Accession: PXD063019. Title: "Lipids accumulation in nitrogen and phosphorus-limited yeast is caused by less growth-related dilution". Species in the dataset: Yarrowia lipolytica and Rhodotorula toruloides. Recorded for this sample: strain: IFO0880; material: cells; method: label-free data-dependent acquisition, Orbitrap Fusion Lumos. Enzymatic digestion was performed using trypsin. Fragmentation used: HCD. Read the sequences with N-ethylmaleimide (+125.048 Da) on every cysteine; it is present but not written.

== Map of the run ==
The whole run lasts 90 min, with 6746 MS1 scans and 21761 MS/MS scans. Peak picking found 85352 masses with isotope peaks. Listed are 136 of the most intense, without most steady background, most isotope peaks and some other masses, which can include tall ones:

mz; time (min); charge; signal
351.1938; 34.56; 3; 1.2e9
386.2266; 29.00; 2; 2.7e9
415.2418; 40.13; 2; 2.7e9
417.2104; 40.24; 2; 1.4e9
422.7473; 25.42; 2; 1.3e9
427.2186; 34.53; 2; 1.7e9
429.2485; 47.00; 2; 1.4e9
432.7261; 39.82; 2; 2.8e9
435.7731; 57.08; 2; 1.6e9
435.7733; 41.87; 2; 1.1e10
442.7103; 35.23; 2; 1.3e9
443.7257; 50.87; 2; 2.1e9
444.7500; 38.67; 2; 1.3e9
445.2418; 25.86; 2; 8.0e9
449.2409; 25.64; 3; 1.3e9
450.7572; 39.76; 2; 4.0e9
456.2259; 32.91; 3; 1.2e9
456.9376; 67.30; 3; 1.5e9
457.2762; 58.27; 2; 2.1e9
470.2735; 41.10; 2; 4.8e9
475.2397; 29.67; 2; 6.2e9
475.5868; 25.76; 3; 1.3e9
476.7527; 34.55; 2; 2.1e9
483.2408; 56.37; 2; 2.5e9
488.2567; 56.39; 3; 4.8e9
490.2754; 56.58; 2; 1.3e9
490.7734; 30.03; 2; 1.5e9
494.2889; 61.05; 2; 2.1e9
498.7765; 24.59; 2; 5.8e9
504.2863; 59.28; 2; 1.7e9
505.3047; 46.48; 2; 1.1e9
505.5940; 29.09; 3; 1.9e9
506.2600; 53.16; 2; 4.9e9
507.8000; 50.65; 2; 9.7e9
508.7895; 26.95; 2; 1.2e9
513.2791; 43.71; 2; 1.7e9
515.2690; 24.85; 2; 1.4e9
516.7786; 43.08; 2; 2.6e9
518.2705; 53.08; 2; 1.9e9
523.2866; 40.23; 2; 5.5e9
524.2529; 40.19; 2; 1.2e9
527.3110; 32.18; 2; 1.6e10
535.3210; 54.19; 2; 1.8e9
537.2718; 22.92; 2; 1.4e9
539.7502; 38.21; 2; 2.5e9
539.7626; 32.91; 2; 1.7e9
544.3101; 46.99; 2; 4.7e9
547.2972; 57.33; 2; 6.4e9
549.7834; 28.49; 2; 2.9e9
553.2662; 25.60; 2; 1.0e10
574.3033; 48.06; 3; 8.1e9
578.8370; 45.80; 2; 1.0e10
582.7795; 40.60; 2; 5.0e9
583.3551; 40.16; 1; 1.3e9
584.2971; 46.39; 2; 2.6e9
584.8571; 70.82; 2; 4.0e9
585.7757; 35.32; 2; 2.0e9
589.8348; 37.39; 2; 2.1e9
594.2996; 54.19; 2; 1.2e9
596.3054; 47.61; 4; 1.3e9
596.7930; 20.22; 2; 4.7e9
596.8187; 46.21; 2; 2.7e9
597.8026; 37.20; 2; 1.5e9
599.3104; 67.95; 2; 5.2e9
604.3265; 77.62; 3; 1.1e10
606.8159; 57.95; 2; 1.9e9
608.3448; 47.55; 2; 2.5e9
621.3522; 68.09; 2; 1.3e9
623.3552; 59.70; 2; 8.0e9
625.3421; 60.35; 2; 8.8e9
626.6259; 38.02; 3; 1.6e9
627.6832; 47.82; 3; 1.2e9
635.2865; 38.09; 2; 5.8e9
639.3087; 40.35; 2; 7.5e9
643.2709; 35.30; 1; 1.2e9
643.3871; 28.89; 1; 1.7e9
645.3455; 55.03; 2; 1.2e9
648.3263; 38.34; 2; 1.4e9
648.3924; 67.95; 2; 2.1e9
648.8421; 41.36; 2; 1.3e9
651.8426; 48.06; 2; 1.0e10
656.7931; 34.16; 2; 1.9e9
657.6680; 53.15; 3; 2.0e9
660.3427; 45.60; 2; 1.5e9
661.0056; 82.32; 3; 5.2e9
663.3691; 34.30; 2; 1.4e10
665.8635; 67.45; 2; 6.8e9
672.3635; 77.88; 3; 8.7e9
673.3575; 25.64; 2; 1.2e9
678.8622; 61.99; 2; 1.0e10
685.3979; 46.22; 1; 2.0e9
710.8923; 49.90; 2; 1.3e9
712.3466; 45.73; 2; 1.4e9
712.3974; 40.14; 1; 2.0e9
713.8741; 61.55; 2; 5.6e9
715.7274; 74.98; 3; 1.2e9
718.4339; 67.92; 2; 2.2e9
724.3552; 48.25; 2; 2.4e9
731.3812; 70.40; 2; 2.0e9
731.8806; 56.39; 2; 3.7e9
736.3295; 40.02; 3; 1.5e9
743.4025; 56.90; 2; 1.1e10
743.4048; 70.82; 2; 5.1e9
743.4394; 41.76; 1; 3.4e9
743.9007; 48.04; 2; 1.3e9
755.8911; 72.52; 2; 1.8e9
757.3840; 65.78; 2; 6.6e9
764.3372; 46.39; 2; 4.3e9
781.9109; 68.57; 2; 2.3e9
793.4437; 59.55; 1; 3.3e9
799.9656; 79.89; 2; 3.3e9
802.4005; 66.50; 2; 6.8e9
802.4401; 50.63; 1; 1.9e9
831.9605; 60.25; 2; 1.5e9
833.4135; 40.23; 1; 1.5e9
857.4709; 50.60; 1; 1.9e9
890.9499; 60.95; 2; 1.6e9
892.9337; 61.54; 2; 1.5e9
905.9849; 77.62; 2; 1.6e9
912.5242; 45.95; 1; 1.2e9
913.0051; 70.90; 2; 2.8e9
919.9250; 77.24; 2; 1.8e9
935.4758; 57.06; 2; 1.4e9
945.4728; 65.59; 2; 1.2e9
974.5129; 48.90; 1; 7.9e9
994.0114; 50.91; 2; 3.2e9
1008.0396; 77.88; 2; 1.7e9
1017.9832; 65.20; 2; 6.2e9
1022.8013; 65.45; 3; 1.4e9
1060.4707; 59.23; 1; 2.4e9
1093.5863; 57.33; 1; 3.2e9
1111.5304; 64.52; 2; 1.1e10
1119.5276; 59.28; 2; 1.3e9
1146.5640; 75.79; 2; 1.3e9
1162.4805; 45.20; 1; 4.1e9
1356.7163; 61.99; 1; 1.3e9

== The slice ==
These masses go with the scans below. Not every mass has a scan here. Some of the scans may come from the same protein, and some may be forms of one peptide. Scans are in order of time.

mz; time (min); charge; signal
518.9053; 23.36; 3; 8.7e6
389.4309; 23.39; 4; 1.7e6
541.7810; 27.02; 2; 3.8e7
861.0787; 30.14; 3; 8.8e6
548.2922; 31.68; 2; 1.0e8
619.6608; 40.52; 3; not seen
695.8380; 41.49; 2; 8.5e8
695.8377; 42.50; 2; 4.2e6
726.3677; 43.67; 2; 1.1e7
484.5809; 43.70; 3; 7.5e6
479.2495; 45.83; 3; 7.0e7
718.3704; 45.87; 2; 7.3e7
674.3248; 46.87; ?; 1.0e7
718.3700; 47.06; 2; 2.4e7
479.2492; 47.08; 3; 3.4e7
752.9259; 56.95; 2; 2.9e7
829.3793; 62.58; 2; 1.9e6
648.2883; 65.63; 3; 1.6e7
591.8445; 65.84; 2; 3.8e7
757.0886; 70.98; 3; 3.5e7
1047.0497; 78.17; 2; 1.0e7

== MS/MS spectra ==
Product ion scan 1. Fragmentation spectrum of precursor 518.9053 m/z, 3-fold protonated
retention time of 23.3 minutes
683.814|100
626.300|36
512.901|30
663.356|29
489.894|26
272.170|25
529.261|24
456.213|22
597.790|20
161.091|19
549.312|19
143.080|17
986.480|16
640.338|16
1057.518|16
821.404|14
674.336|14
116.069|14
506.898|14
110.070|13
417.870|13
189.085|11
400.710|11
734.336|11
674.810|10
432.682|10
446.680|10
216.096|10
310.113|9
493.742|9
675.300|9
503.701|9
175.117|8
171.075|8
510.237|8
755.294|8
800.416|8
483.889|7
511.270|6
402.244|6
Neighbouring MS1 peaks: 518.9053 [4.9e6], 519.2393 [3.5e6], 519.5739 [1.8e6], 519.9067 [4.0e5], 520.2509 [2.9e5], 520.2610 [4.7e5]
Peak annotations: 110.070 immonium H; 161.091 a2; 171.075 b2-H2O; 175.117 y1; 189.085 b2; 310.113 int. DGH; 400.710 y6 2+; 402.244 y3; 417.870 y11 3+; 446.680 b9 2+; 456.213 y12 3+; 489.894 y13 3+; 493.742 y8 2+; 503.701 b10 2+; 512.901 p-H2O 3+; 529.261 y9 2+; 549.312 y4; 597.790 y10 2+; 626.300 y11 2+; 663.356 y5; 674.810 y12-H2O 2+; 675.300 y12-NH3 2+; 683.814 y12 2+; 734.336 y13 2+; 755.294 b8; 800.416 y6; 986.480 y8; 1057.518 y9
Call: STDGHAGEHNFNLR (99%)

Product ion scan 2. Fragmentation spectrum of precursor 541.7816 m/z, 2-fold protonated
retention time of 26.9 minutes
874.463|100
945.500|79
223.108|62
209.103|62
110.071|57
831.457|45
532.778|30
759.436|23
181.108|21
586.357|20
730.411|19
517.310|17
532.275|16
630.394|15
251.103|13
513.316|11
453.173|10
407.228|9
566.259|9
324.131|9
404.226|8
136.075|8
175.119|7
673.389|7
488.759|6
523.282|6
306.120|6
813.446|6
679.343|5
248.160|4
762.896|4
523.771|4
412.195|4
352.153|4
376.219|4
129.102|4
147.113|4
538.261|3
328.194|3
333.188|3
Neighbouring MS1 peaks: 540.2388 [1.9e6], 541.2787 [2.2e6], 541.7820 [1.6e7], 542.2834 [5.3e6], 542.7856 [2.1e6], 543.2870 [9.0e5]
Peak annotations: 110.071 immonium H; 175.119 y1; 181.108 a2; 209.103 b2; 306.120 b3-H2O; 324.131 b3; 333.188 y3; 404.226 y4; 453.173 b4; 517.310 y5; 532.778 p-H2O 2+; 538.261 a5; 566.259 b5; 630.394 y6; 679.343 b6; 759.436 y7; 874.463 y8; 945.500 y9
Call: HADEILAASR (99%)

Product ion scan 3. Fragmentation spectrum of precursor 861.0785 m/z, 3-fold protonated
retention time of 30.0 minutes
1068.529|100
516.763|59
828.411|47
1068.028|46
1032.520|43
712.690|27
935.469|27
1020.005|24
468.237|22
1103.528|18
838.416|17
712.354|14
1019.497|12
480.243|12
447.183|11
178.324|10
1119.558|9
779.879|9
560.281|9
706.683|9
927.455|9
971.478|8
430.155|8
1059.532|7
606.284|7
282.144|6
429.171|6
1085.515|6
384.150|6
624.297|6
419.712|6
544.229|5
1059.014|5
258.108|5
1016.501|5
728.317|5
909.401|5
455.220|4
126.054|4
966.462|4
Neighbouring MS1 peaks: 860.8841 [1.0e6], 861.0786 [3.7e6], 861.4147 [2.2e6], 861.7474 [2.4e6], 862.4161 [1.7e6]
Peak annotations: 258.108 b3-H2O; 282.144 int. PPS; 419.712 y8 2+; 429.171 b5-H2O; 430.155 b5-NH3; 447.183 b5; 468.237 y9 2+; 480.243 int. PPSPT; 516.763 y10 2+; 544.229 b6; 560.281 y11 2+; 728.317 b8; 779.879 y16 2+; 828.411 y17 2+; 838.416 y8; 909.401 b10-NH3; 927.455 y19 2+; 935.469 y9; 1019.497 y21 2+; 1020.005 y21 2+ iso1; 1032.520 y10; 1059.014 y22-H2O 2+; 1068.028 y22 2+; 1068.529 y22 2+ iso1; 1119.558 y11
Call: SSTGNPPSPTPPPSSASPPPSAHSPSR (90%)

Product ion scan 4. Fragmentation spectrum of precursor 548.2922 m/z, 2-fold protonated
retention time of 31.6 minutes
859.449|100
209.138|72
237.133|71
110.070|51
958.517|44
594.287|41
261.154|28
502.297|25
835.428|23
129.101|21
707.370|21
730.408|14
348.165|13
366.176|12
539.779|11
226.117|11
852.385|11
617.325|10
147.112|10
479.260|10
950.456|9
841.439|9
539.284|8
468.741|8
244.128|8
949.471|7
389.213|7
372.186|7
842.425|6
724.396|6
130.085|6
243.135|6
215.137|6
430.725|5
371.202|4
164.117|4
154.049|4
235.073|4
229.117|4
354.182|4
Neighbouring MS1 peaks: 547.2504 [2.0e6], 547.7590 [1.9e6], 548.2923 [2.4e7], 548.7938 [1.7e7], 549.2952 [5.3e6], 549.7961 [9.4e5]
Peak annotations: 110.070 immonium H; 129.101 y1-H2O; 130.085 y1-NH3; 147.112 y1; 209.138 a2; 215.137 int. EI-CO; 229.117 int. VE; 237.133 b2; 243.135 int. EI; 244.128 y2-NH3; 261.154 y2; 348.165 b3-H2O; 366.176 b3; 371.202 y3-H2O; 372.186 y3-NH3; 389.213 y3; 479.260 b4; 502.297 y4; 539.284 p-H2O 2+; 539.779 p-NH3 2+; 594.287 b5; 617.325 y5; 707.370 b6; 730.408 y6; 835.428 b7; 841.439 y7-H2O; 842.425 y7-NH3; 859.449 y7; 949.471 b8; 958.517 y8
Call: HVEIDLQNK (99%)

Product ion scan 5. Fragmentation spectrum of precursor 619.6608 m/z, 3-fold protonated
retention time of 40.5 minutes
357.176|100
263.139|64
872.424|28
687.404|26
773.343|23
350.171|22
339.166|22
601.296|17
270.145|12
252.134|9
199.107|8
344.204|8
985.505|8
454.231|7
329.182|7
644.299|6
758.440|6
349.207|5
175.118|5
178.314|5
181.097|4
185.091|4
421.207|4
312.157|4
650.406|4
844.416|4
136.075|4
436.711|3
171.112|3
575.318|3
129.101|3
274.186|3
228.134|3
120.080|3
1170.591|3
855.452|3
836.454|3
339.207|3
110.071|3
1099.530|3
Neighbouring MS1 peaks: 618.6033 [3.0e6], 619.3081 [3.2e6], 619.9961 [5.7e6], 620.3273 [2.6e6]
Peak annotations: 129.101 y1-H2O; 344.204 y7 2+; 349.207 y3; 436.711 b7 2+; 644.299 b5; 687.404 y7; 758.440 y8; 773.343 b6; 844.416 a7; 855.452 y9-NH3; 872.424 b7; 985.505 b8; 1099.530 b9; 1170.591 b10
Call: RQETEEVINAPAAVTTK (90%)

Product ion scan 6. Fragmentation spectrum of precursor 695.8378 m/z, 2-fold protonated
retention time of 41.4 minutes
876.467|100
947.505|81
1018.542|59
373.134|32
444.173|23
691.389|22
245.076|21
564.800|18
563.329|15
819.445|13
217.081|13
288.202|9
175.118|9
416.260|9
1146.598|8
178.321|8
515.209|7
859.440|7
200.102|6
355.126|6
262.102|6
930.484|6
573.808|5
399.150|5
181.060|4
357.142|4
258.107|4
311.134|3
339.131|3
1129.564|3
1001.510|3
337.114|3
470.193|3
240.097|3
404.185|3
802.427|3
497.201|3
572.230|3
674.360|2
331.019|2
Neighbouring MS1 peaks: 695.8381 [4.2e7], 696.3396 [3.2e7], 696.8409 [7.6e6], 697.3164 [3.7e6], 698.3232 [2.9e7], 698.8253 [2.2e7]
Peak annotations: 175.118 y1; 200.102 int. QA; 217.081 a2; 240.097 int. EQ-H2O; 245.076 b2; 258.107 int. EQ; 288.202 y2; 355.126 b3-H2O; 373.134 b3; 416.260 y3; 444.173 b4; 497.201 b5-H2O; 515.209 b5; 563.329 y4; 572.230 b6; 573.808 y10 2+; 674.360 y5-NH3; 691.389 y5; 819.445 y6; 859.440 y7-NH3; 876.467 y7; 930.484 y8-NH3; 947.505 y8; 1001.510 y9-NH3; 1018.542 y9; 1129.564 y10-NH3; 1146.598 y10
Call: DEQAAGQQFQLR (99%)

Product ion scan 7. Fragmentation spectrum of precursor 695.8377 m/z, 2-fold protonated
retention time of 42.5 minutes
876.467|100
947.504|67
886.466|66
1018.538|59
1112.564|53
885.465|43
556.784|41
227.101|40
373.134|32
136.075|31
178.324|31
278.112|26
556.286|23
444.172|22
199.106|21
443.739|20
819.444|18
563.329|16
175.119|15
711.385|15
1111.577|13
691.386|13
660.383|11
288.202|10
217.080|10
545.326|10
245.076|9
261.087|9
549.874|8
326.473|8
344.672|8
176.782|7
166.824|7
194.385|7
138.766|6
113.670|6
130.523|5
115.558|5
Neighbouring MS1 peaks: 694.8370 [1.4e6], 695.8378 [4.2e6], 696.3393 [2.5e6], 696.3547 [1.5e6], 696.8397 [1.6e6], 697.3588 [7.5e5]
Same precursor as scan 6. Shared peaks include that scan's y1, y2, y4, y5, y6, y7, y8 and y9.
Peak annotations: 175.119 y1; 217.080 a2; 245.076 b2; 288.202 y2; 373.134 b3; 444.172 b4; 563.329 y4; 691.386 y5; 819.444 y6; 876.467 y7; 947.504 y8; 1018.538 y9
Call: DEQAAGQQFQLR (99%)

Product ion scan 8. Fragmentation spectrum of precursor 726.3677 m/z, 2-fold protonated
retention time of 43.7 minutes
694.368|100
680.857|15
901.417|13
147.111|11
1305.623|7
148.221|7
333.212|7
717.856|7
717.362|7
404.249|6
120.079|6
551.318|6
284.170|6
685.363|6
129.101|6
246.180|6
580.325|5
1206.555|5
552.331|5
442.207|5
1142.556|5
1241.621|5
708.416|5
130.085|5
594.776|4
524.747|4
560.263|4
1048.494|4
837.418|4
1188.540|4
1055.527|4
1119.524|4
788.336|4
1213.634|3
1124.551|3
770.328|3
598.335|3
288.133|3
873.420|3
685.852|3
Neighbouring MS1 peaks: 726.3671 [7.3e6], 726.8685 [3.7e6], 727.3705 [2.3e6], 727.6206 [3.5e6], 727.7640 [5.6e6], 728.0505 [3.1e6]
Peak annotations: 120.079 immonium F; 129.101 y1-H2O; 130.085 y1-NH3; 147.111 y1; 246.180 y2; 333.212 y3; 404.249 y4; 442.207 b8-H2O 2+; 524.747 b9 2+; 551.318 y5; 560.263 b10 2+; 594.776 b11-H2O 2+; 694.368 p-CH4SO 2+; 717.362 p-H2O 2+; 717.856 p-NH3 2+; 770.328 b7-H2O; 788.336 b7; 837.418 b8-CH4SO; 873.420 a8; 901.417 b8; 1048.494 b9; 1055.527 b10-CH4SO; 1119.524 b10; 1142.556 b11-CH4SO; 1188.540 b11-H2O; 1206.555 b11; 1241.621 b12-CH4SO; 1305.623 b12
Call: M(ox)RDNGPTIFASVK (99%)

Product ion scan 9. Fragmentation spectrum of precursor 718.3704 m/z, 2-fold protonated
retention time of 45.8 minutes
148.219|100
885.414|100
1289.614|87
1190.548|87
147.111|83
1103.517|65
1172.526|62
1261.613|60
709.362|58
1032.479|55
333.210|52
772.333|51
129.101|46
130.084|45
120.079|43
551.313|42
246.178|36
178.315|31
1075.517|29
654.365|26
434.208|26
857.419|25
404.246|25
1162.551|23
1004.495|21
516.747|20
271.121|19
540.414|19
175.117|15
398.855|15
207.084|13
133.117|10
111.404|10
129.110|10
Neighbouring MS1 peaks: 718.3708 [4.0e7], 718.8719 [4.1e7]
Compared with scan 8, the neutral mass is about 15.99 Da lighter. Recurring here: that scan's y1, y2, y3, y4 and y5. Moved by the same mass, divided by the ion's charge: that scan's b7 to 772.333, b8 to 885.414, b9 to 1032.479, b9 2+ to 516.747, b10 to 1103.517.
Peak annotations: 120.079 immonium F; 129.101 y1-H2O; 130.084 y1-NH3; 147.111 y1; 246.178 y2; 271.121 b2-NH3; 333.210 y3; 404.246 y4; 434.208 b8-H2O 2+; 516.747 b9 2+; 551.313 y5; 709.362 p-H2O 2+; 772.333 b7; 857.419 a8; 885.414 b8; 1032.479 b9; 1075.517 a10; 1103.517 b10; 1162.551 a11; 1190.548 b11; 1261.613 a12; 1289.614 b12
Call: MRDNGPTIFASVK (99%)

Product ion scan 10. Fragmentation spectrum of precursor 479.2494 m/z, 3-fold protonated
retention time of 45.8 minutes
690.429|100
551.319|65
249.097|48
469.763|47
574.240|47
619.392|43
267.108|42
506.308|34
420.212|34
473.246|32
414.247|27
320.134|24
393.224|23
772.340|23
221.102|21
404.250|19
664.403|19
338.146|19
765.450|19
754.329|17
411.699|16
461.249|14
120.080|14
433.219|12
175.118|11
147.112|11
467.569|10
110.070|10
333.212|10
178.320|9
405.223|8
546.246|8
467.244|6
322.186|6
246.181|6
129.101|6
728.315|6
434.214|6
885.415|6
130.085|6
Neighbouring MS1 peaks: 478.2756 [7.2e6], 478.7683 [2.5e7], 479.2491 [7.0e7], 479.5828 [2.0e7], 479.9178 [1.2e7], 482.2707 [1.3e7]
Same neutral mass as scan 9, in a different charge state and at about the same time. Recurring here: that scan's b7, b8, y1, y2, y3, y4 and y5.
Peak annotations: 120.080 immonium F; 129.101 y1-H2O; 130.085 y1-NH3; 147.112 y1; 246.181 y2; 333.212 y3; 404.250 y4; 434.214 b8-H2O 2+; 473.246 p-H2O 3+; 546.246 a5; 551.319 y5; 574.240 b5; 664.403 y6; 754.329 b7-H2O; 765.450 y7; 772.340 b7; 885.415 b8
Call: MRDNGPTIFASVK (99%)
Likely also present: EHALFAIR (2+), giving 175.118 y1; 267.108 b2; 338.146 b3; 506.308 y4; 619.392 y5; 690.429 y6

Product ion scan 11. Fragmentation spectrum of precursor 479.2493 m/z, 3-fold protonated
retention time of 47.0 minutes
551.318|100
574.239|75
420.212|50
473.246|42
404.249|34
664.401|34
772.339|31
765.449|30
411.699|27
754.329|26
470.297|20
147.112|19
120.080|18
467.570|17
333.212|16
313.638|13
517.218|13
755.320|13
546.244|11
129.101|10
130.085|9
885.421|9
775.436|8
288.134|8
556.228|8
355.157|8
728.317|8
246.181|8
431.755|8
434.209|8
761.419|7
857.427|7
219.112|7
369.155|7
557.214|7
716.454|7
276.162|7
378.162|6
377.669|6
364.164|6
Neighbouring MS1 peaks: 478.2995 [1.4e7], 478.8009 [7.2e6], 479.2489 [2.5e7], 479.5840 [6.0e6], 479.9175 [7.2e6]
The same neutral mass as scan 9, at another charge. Recurring here: scan 9's b7, b8, y1, y2, y3, y4 and y5.
Peak annotations: 120.080 immonium F; 129.101 y1-H2O; 130.085 y1-NH3; 147.112 y1; 219.112 int. FA; 246.181 y2; 276.162 y5 2+; 333.212 y3; 377.669 b7-H2O 2+; 378.162 b7-NH3 2+; 404.249 y4; 431.755 y8 2+; 434.209 b8-H2O 2+; 473.246 p-H2O 3+; 517.218 b4; 546.244 a5; 551.318 y5; 556.228 b5-H2O; 557.214 b5-NH3; 574.239 b5; 664.401 y6; 754.329 b7-H2O; 765.449 y7; 772.339 b7; 857.427 a8; 885.421 b8
Call: MRDNGPTIFASVK (99%)

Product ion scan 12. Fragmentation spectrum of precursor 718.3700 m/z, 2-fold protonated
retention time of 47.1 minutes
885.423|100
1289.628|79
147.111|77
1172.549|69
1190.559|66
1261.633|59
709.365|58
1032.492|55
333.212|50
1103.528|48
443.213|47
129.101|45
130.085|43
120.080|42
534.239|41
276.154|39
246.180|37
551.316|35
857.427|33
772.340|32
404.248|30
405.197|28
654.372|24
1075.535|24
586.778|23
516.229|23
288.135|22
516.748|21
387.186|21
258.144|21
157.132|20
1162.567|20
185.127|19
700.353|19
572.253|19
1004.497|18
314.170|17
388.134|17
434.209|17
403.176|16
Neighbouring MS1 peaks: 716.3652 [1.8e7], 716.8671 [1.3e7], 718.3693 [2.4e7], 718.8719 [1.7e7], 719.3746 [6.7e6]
The same neutral mass as scan 11, at another charge and at about the same time. Recurring here: scan 11's b7, b8, y1, y2, y3, y4 and y5.
Peak annotations: 120.080 immonium F; 129.101 y1-H2O; 130.085 y1-NH3; 147.111 y1; 246.180 y2; 258.144 int. ASV; 333.212 y3; 403.176 b3; 404.248 y4; 434.209 b8-H2O 2+; 443.213 b8 2+; 516.748 b9 2+; 551.316 y5; 586.778 b11-H2O 2+; 709.365 p-H2O 2+; 772.340 b7; 857.427 a8; 885.423 b8; 1004.497 a9; 1032.492 b9; 1075.535 a10; 1103.528 b10; 1162.567 a11; 1172.549 b11-H2O; 1190.559 b11; 1261.633 a12; 1289.628 b12
Call: MRDNGPTIFASVK (99%)

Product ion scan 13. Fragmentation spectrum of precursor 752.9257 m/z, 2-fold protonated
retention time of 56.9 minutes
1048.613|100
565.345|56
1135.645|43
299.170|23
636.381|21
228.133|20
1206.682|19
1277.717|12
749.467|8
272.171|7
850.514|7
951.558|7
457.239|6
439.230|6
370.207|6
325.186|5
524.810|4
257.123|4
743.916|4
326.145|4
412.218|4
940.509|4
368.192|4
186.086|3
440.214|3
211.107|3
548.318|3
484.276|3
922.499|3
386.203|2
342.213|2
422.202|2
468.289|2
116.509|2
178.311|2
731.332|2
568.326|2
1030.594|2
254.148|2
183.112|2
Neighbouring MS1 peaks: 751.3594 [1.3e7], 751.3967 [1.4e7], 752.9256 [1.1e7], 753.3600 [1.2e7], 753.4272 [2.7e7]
Peak annotations: 186.086 int. NA; 211.107 b2-NH3; 228.133 b2; 257.123 int. NAA; 272.171 y2; 299.170 b3; 342.213 a4; 370.207 b4; 439.230 b5-H2O; 440.214 b5-NH3; 457.239 b5; 468.289 y4; 484.276 int. PTTLA; 524.810 y10 2+; 548.318 y5-NH3; 565.345 y5; 568.326 y11 2+; 636.381 y6; 743.916 p-H2O 2+; 749.467 y7; 850.514 y8; 922.499 b10-H2O; 940.509 b10; 951.558 y9; 1030.594 y10-H2O; 1048.613 y10; 1135.645 y11; 1206.682 y12; 1277.717 y13
Call: LNAASPTTLAPPVPR (99%)

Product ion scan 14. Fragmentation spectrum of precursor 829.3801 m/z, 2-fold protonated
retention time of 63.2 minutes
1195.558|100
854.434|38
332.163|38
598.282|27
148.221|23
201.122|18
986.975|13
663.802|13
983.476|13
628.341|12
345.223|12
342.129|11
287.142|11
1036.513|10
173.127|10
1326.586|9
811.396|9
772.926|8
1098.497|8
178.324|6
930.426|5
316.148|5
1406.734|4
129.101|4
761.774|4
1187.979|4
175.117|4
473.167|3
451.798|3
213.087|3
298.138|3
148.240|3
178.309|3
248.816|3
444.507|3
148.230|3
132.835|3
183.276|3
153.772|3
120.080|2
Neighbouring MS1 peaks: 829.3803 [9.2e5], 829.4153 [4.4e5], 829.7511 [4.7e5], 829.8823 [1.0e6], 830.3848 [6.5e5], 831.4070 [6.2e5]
Peak annotations: 173.127 a2; 175.117 y1; 201.122 b2; 213.087 int. PD; 298.138 int. EPA; 332.163 b3; 342.129 int. PDE; 345.223 y3; 473.167 int. MPDE; 598.282 y11 2+; 628.341 y6; 663.802 y12 2+; 854.434 y8; 983.476 y9; 1098.497 y10; 1195.558 y11; 1326.586 y12
Call: SLMMPDEPEPADIGR (99%)

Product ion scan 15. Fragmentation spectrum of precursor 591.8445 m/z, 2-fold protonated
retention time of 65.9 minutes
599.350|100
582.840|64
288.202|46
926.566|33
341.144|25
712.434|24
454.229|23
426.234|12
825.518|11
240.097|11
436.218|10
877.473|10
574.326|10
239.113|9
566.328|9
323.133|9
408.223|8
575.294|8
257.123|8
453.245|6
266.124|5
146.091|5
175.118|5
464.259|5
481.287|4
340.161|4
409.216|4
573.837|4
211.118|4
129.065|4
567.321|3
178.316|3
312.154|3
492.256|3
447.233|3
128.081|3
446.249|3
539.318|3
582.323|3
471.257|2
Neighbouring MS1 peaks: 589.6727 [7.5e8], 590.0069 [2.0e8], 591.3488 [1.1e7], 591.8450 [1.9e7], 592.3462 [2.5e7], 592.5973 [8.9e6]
Peak annotations: 175.118 y1; 239.113 b2-H2O; 240.097 b2-NH3; 257.123 b2; 288.202 y2; 312.154 int. PVD; 340.161 b3-H2O; 341.144 b3-NH3; 453.245 b4-H2O; 454.229 b4-NH3; 471.257 b4; 566.328 b5-H2O; 582.323 y5-NH3; 582.840 p-H2O 2+; 599.350 y5; 712.434 y6; 825.518 y7; 877.473 b8-H2O; 926.566 y8
Call: QQTLIPVDLR (99%)

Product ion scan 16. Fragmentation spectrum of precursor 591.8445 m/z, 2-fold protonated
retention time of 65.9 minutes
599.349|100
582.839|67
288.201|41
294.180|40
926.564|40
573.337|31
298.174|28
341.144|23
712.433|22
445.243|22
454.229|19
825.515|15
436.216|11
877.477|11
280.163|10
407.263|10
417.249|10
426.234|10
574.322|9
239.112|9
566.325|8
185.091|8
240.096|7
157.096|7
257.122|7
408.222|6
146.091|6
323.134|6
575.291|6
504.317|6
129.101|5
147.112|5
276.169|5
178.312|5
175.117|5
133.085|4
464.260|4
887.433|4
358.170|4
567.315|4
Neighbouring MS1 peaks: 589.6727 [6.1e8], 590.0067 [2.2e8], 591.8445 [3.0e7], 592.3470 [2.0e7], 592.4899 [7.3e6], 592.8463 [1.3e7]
The same precursor as scan 15 and at about the same time. Shared peaks include that scan's b2, y1, y2, y5, y6, y7 and y8.
Peak annotations: 175.117 y1; 239.112 b2-H2O; 240.096 b2-NH3; 257.122 b2; 288.201 y2; 341.144 b3-NH3; 358.170 b3; 454.229 b4-NH3; 566.325 b5-H2O; 567.315 b5-NH3; 582.839 p-H2O 2+; 599.349 y5; 712.433 y6; 825.515 y7; 877.477 b8-H2O; 926.564 y8
Call: QQTLIPVDLR (99%)

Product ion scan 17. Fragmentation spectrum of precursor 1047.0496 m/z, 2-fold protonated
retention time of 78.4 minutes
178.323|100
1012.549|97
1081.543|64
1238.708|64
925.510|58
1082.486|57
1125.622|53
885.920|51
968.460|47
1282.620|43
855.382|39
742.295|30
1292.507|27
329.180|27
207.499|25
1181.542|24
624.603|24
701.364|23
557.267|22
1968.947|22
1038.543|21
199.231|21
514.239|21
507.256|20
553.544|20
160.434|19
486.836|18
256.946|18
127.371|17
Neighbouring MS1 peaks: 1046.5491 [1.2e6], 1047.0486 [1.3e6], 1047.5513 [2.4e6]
Peak annotations: 514.239 int. YNVH; 742.295 b5; 855.382 b6; 925.510 y8; 968.460 b7; 1012.549 y9; 1038.543 p-NH3 2+; 1081.543 b8; 1125.622 y10; 1238.708 y11
Call: CYNVHLLISPQGQIVQR (90%)

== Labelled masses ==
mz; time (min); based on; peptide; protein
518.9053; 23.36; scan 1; STDGHAGEHNFNLR; tRNA A64-2'-O-ribosylphosphate transferase (A0A0K3CP49)
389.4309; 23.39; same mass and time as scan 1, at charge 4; STDGHAGEHNFNLR; tRNA A64-2'-O-ribosylphosphate transferase (A0A0K3CP49)
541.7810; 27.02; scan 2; HADEILAASR; tRNA A64-2'-O-ribosylphosphate transferase (A0A0K3CP49)
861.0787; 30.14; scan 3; SSTGNPPSPTPPPSSASPPPSAHSPSR; Complex 1 LYR protein domain-containing protein (A0A0K3CHD1)
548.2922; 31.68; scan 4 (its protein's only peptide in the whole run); HVEIDLQNK; Glutathione S-transferase (A0A2T0AH77) (rests on one peptide)
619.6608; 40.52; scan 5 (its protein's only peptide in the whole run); RQETEEVINAPAAVTTK; RHTO0S06e00254g1_1 (A0A061B2N3) (rests on one peptide)
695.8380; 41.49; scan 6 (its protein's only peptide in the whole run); DEQAAGQQFQLR; BY PROTMAP: gi|647401991|emb|CDR48298.1| RHTO0S17e00672g1_1 [Rhodosporidium toruloides] (A0A0K3CT76) (rests on one peptide)
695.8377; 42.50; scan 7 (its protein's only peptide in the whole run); DEQAAGQQFQLR; BY PROTMAP: gi|647401991|emb|CDR48298.1| RHTO0S17e00672g1_1 [Rhodosporidium toruloides] (A0A0K3CT76) (rests on one peptide)
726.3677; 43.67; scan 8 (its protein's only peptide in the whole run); M(ox)RDNGPTIFASVK; P-loop containing nucleoside triphosphate hydrolase protein (A0A2S9ZY75) (rests on one peptide)
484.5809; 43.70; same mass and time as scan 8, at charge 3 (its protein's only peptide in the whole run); M(ox)RDNGPTIFASVK; P-loop containing nucleoside triphosphate hydrolase protein (A0A2S9ZY75) (rests on one peptide)
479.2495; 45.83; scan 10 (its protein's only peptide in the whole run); MRDNGPTIFASVK; P-loop containing nucleoside triphosphate hydrolase protein (A0A2S9ZY75) (rests on one peptide)
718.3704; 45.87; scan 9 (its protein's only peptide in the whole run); MRDNGPTIFASVK; P-loop containing nucleoside triphosphate hydrolase protein (A0A2S9ZY75) (rests on one peptide)
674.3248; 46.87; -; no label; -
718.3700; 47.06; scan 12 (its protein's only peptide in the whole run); MRDNGPTIFASVK; P-loop containing nucleoside triphosphate hydrolase protein (A0A2S9ZY75) (rests on one peptide)
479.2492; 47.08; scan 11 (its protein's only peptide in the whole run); MRDNGPTIFASVK; P-loop containing nucleoside triphosphate hydrolase protein (A0A2S9ZY75) (rests on one peptide)
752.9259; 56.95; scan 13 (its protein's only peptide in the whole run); LNAASPTTLAPPVPR; FGENESH: predicted gene_1.549 protein (A0A0K3C781) (rests on one peptide)
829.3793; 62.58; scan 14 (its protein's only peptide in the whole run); SLMMPDEPEPADIGR; GDSL/SGNH-like Acyl-Esterase family found in Pmr5 and Cas1p-domain containing protein (A0A2S9ZYL2) (rests on one peptide)
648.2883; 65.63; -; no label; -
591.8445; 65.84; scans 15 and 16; QQTLIPVDLR; Complex 1 LYR protein domain-containing protein (A0A0K3CHD1)
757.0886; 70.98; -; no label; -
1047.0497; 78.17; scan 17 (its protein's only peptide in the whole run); CYNVHLLISPQGQIVQR; Putative NIT2-nitrilase (A0A2T0AG57) (rests on one peptide)

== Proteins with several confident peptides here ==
- Scans 1 and 2: 2 peptides of tRNA A64-2'-O-ribosylphosphate transferase (FGENESH: predicted gene_9.163, A0A0K3CP49). These scans cover residues 84-97 and 282-291 of its 481 residues.
- Scans 3, 15 and 16: 2 peptides of Complex 1 LYR protein domain-containing protein (FGENESH: predicted gene_5.7, A0A0K3CHD1). These scans cover residues 81-117 of its 202 residues.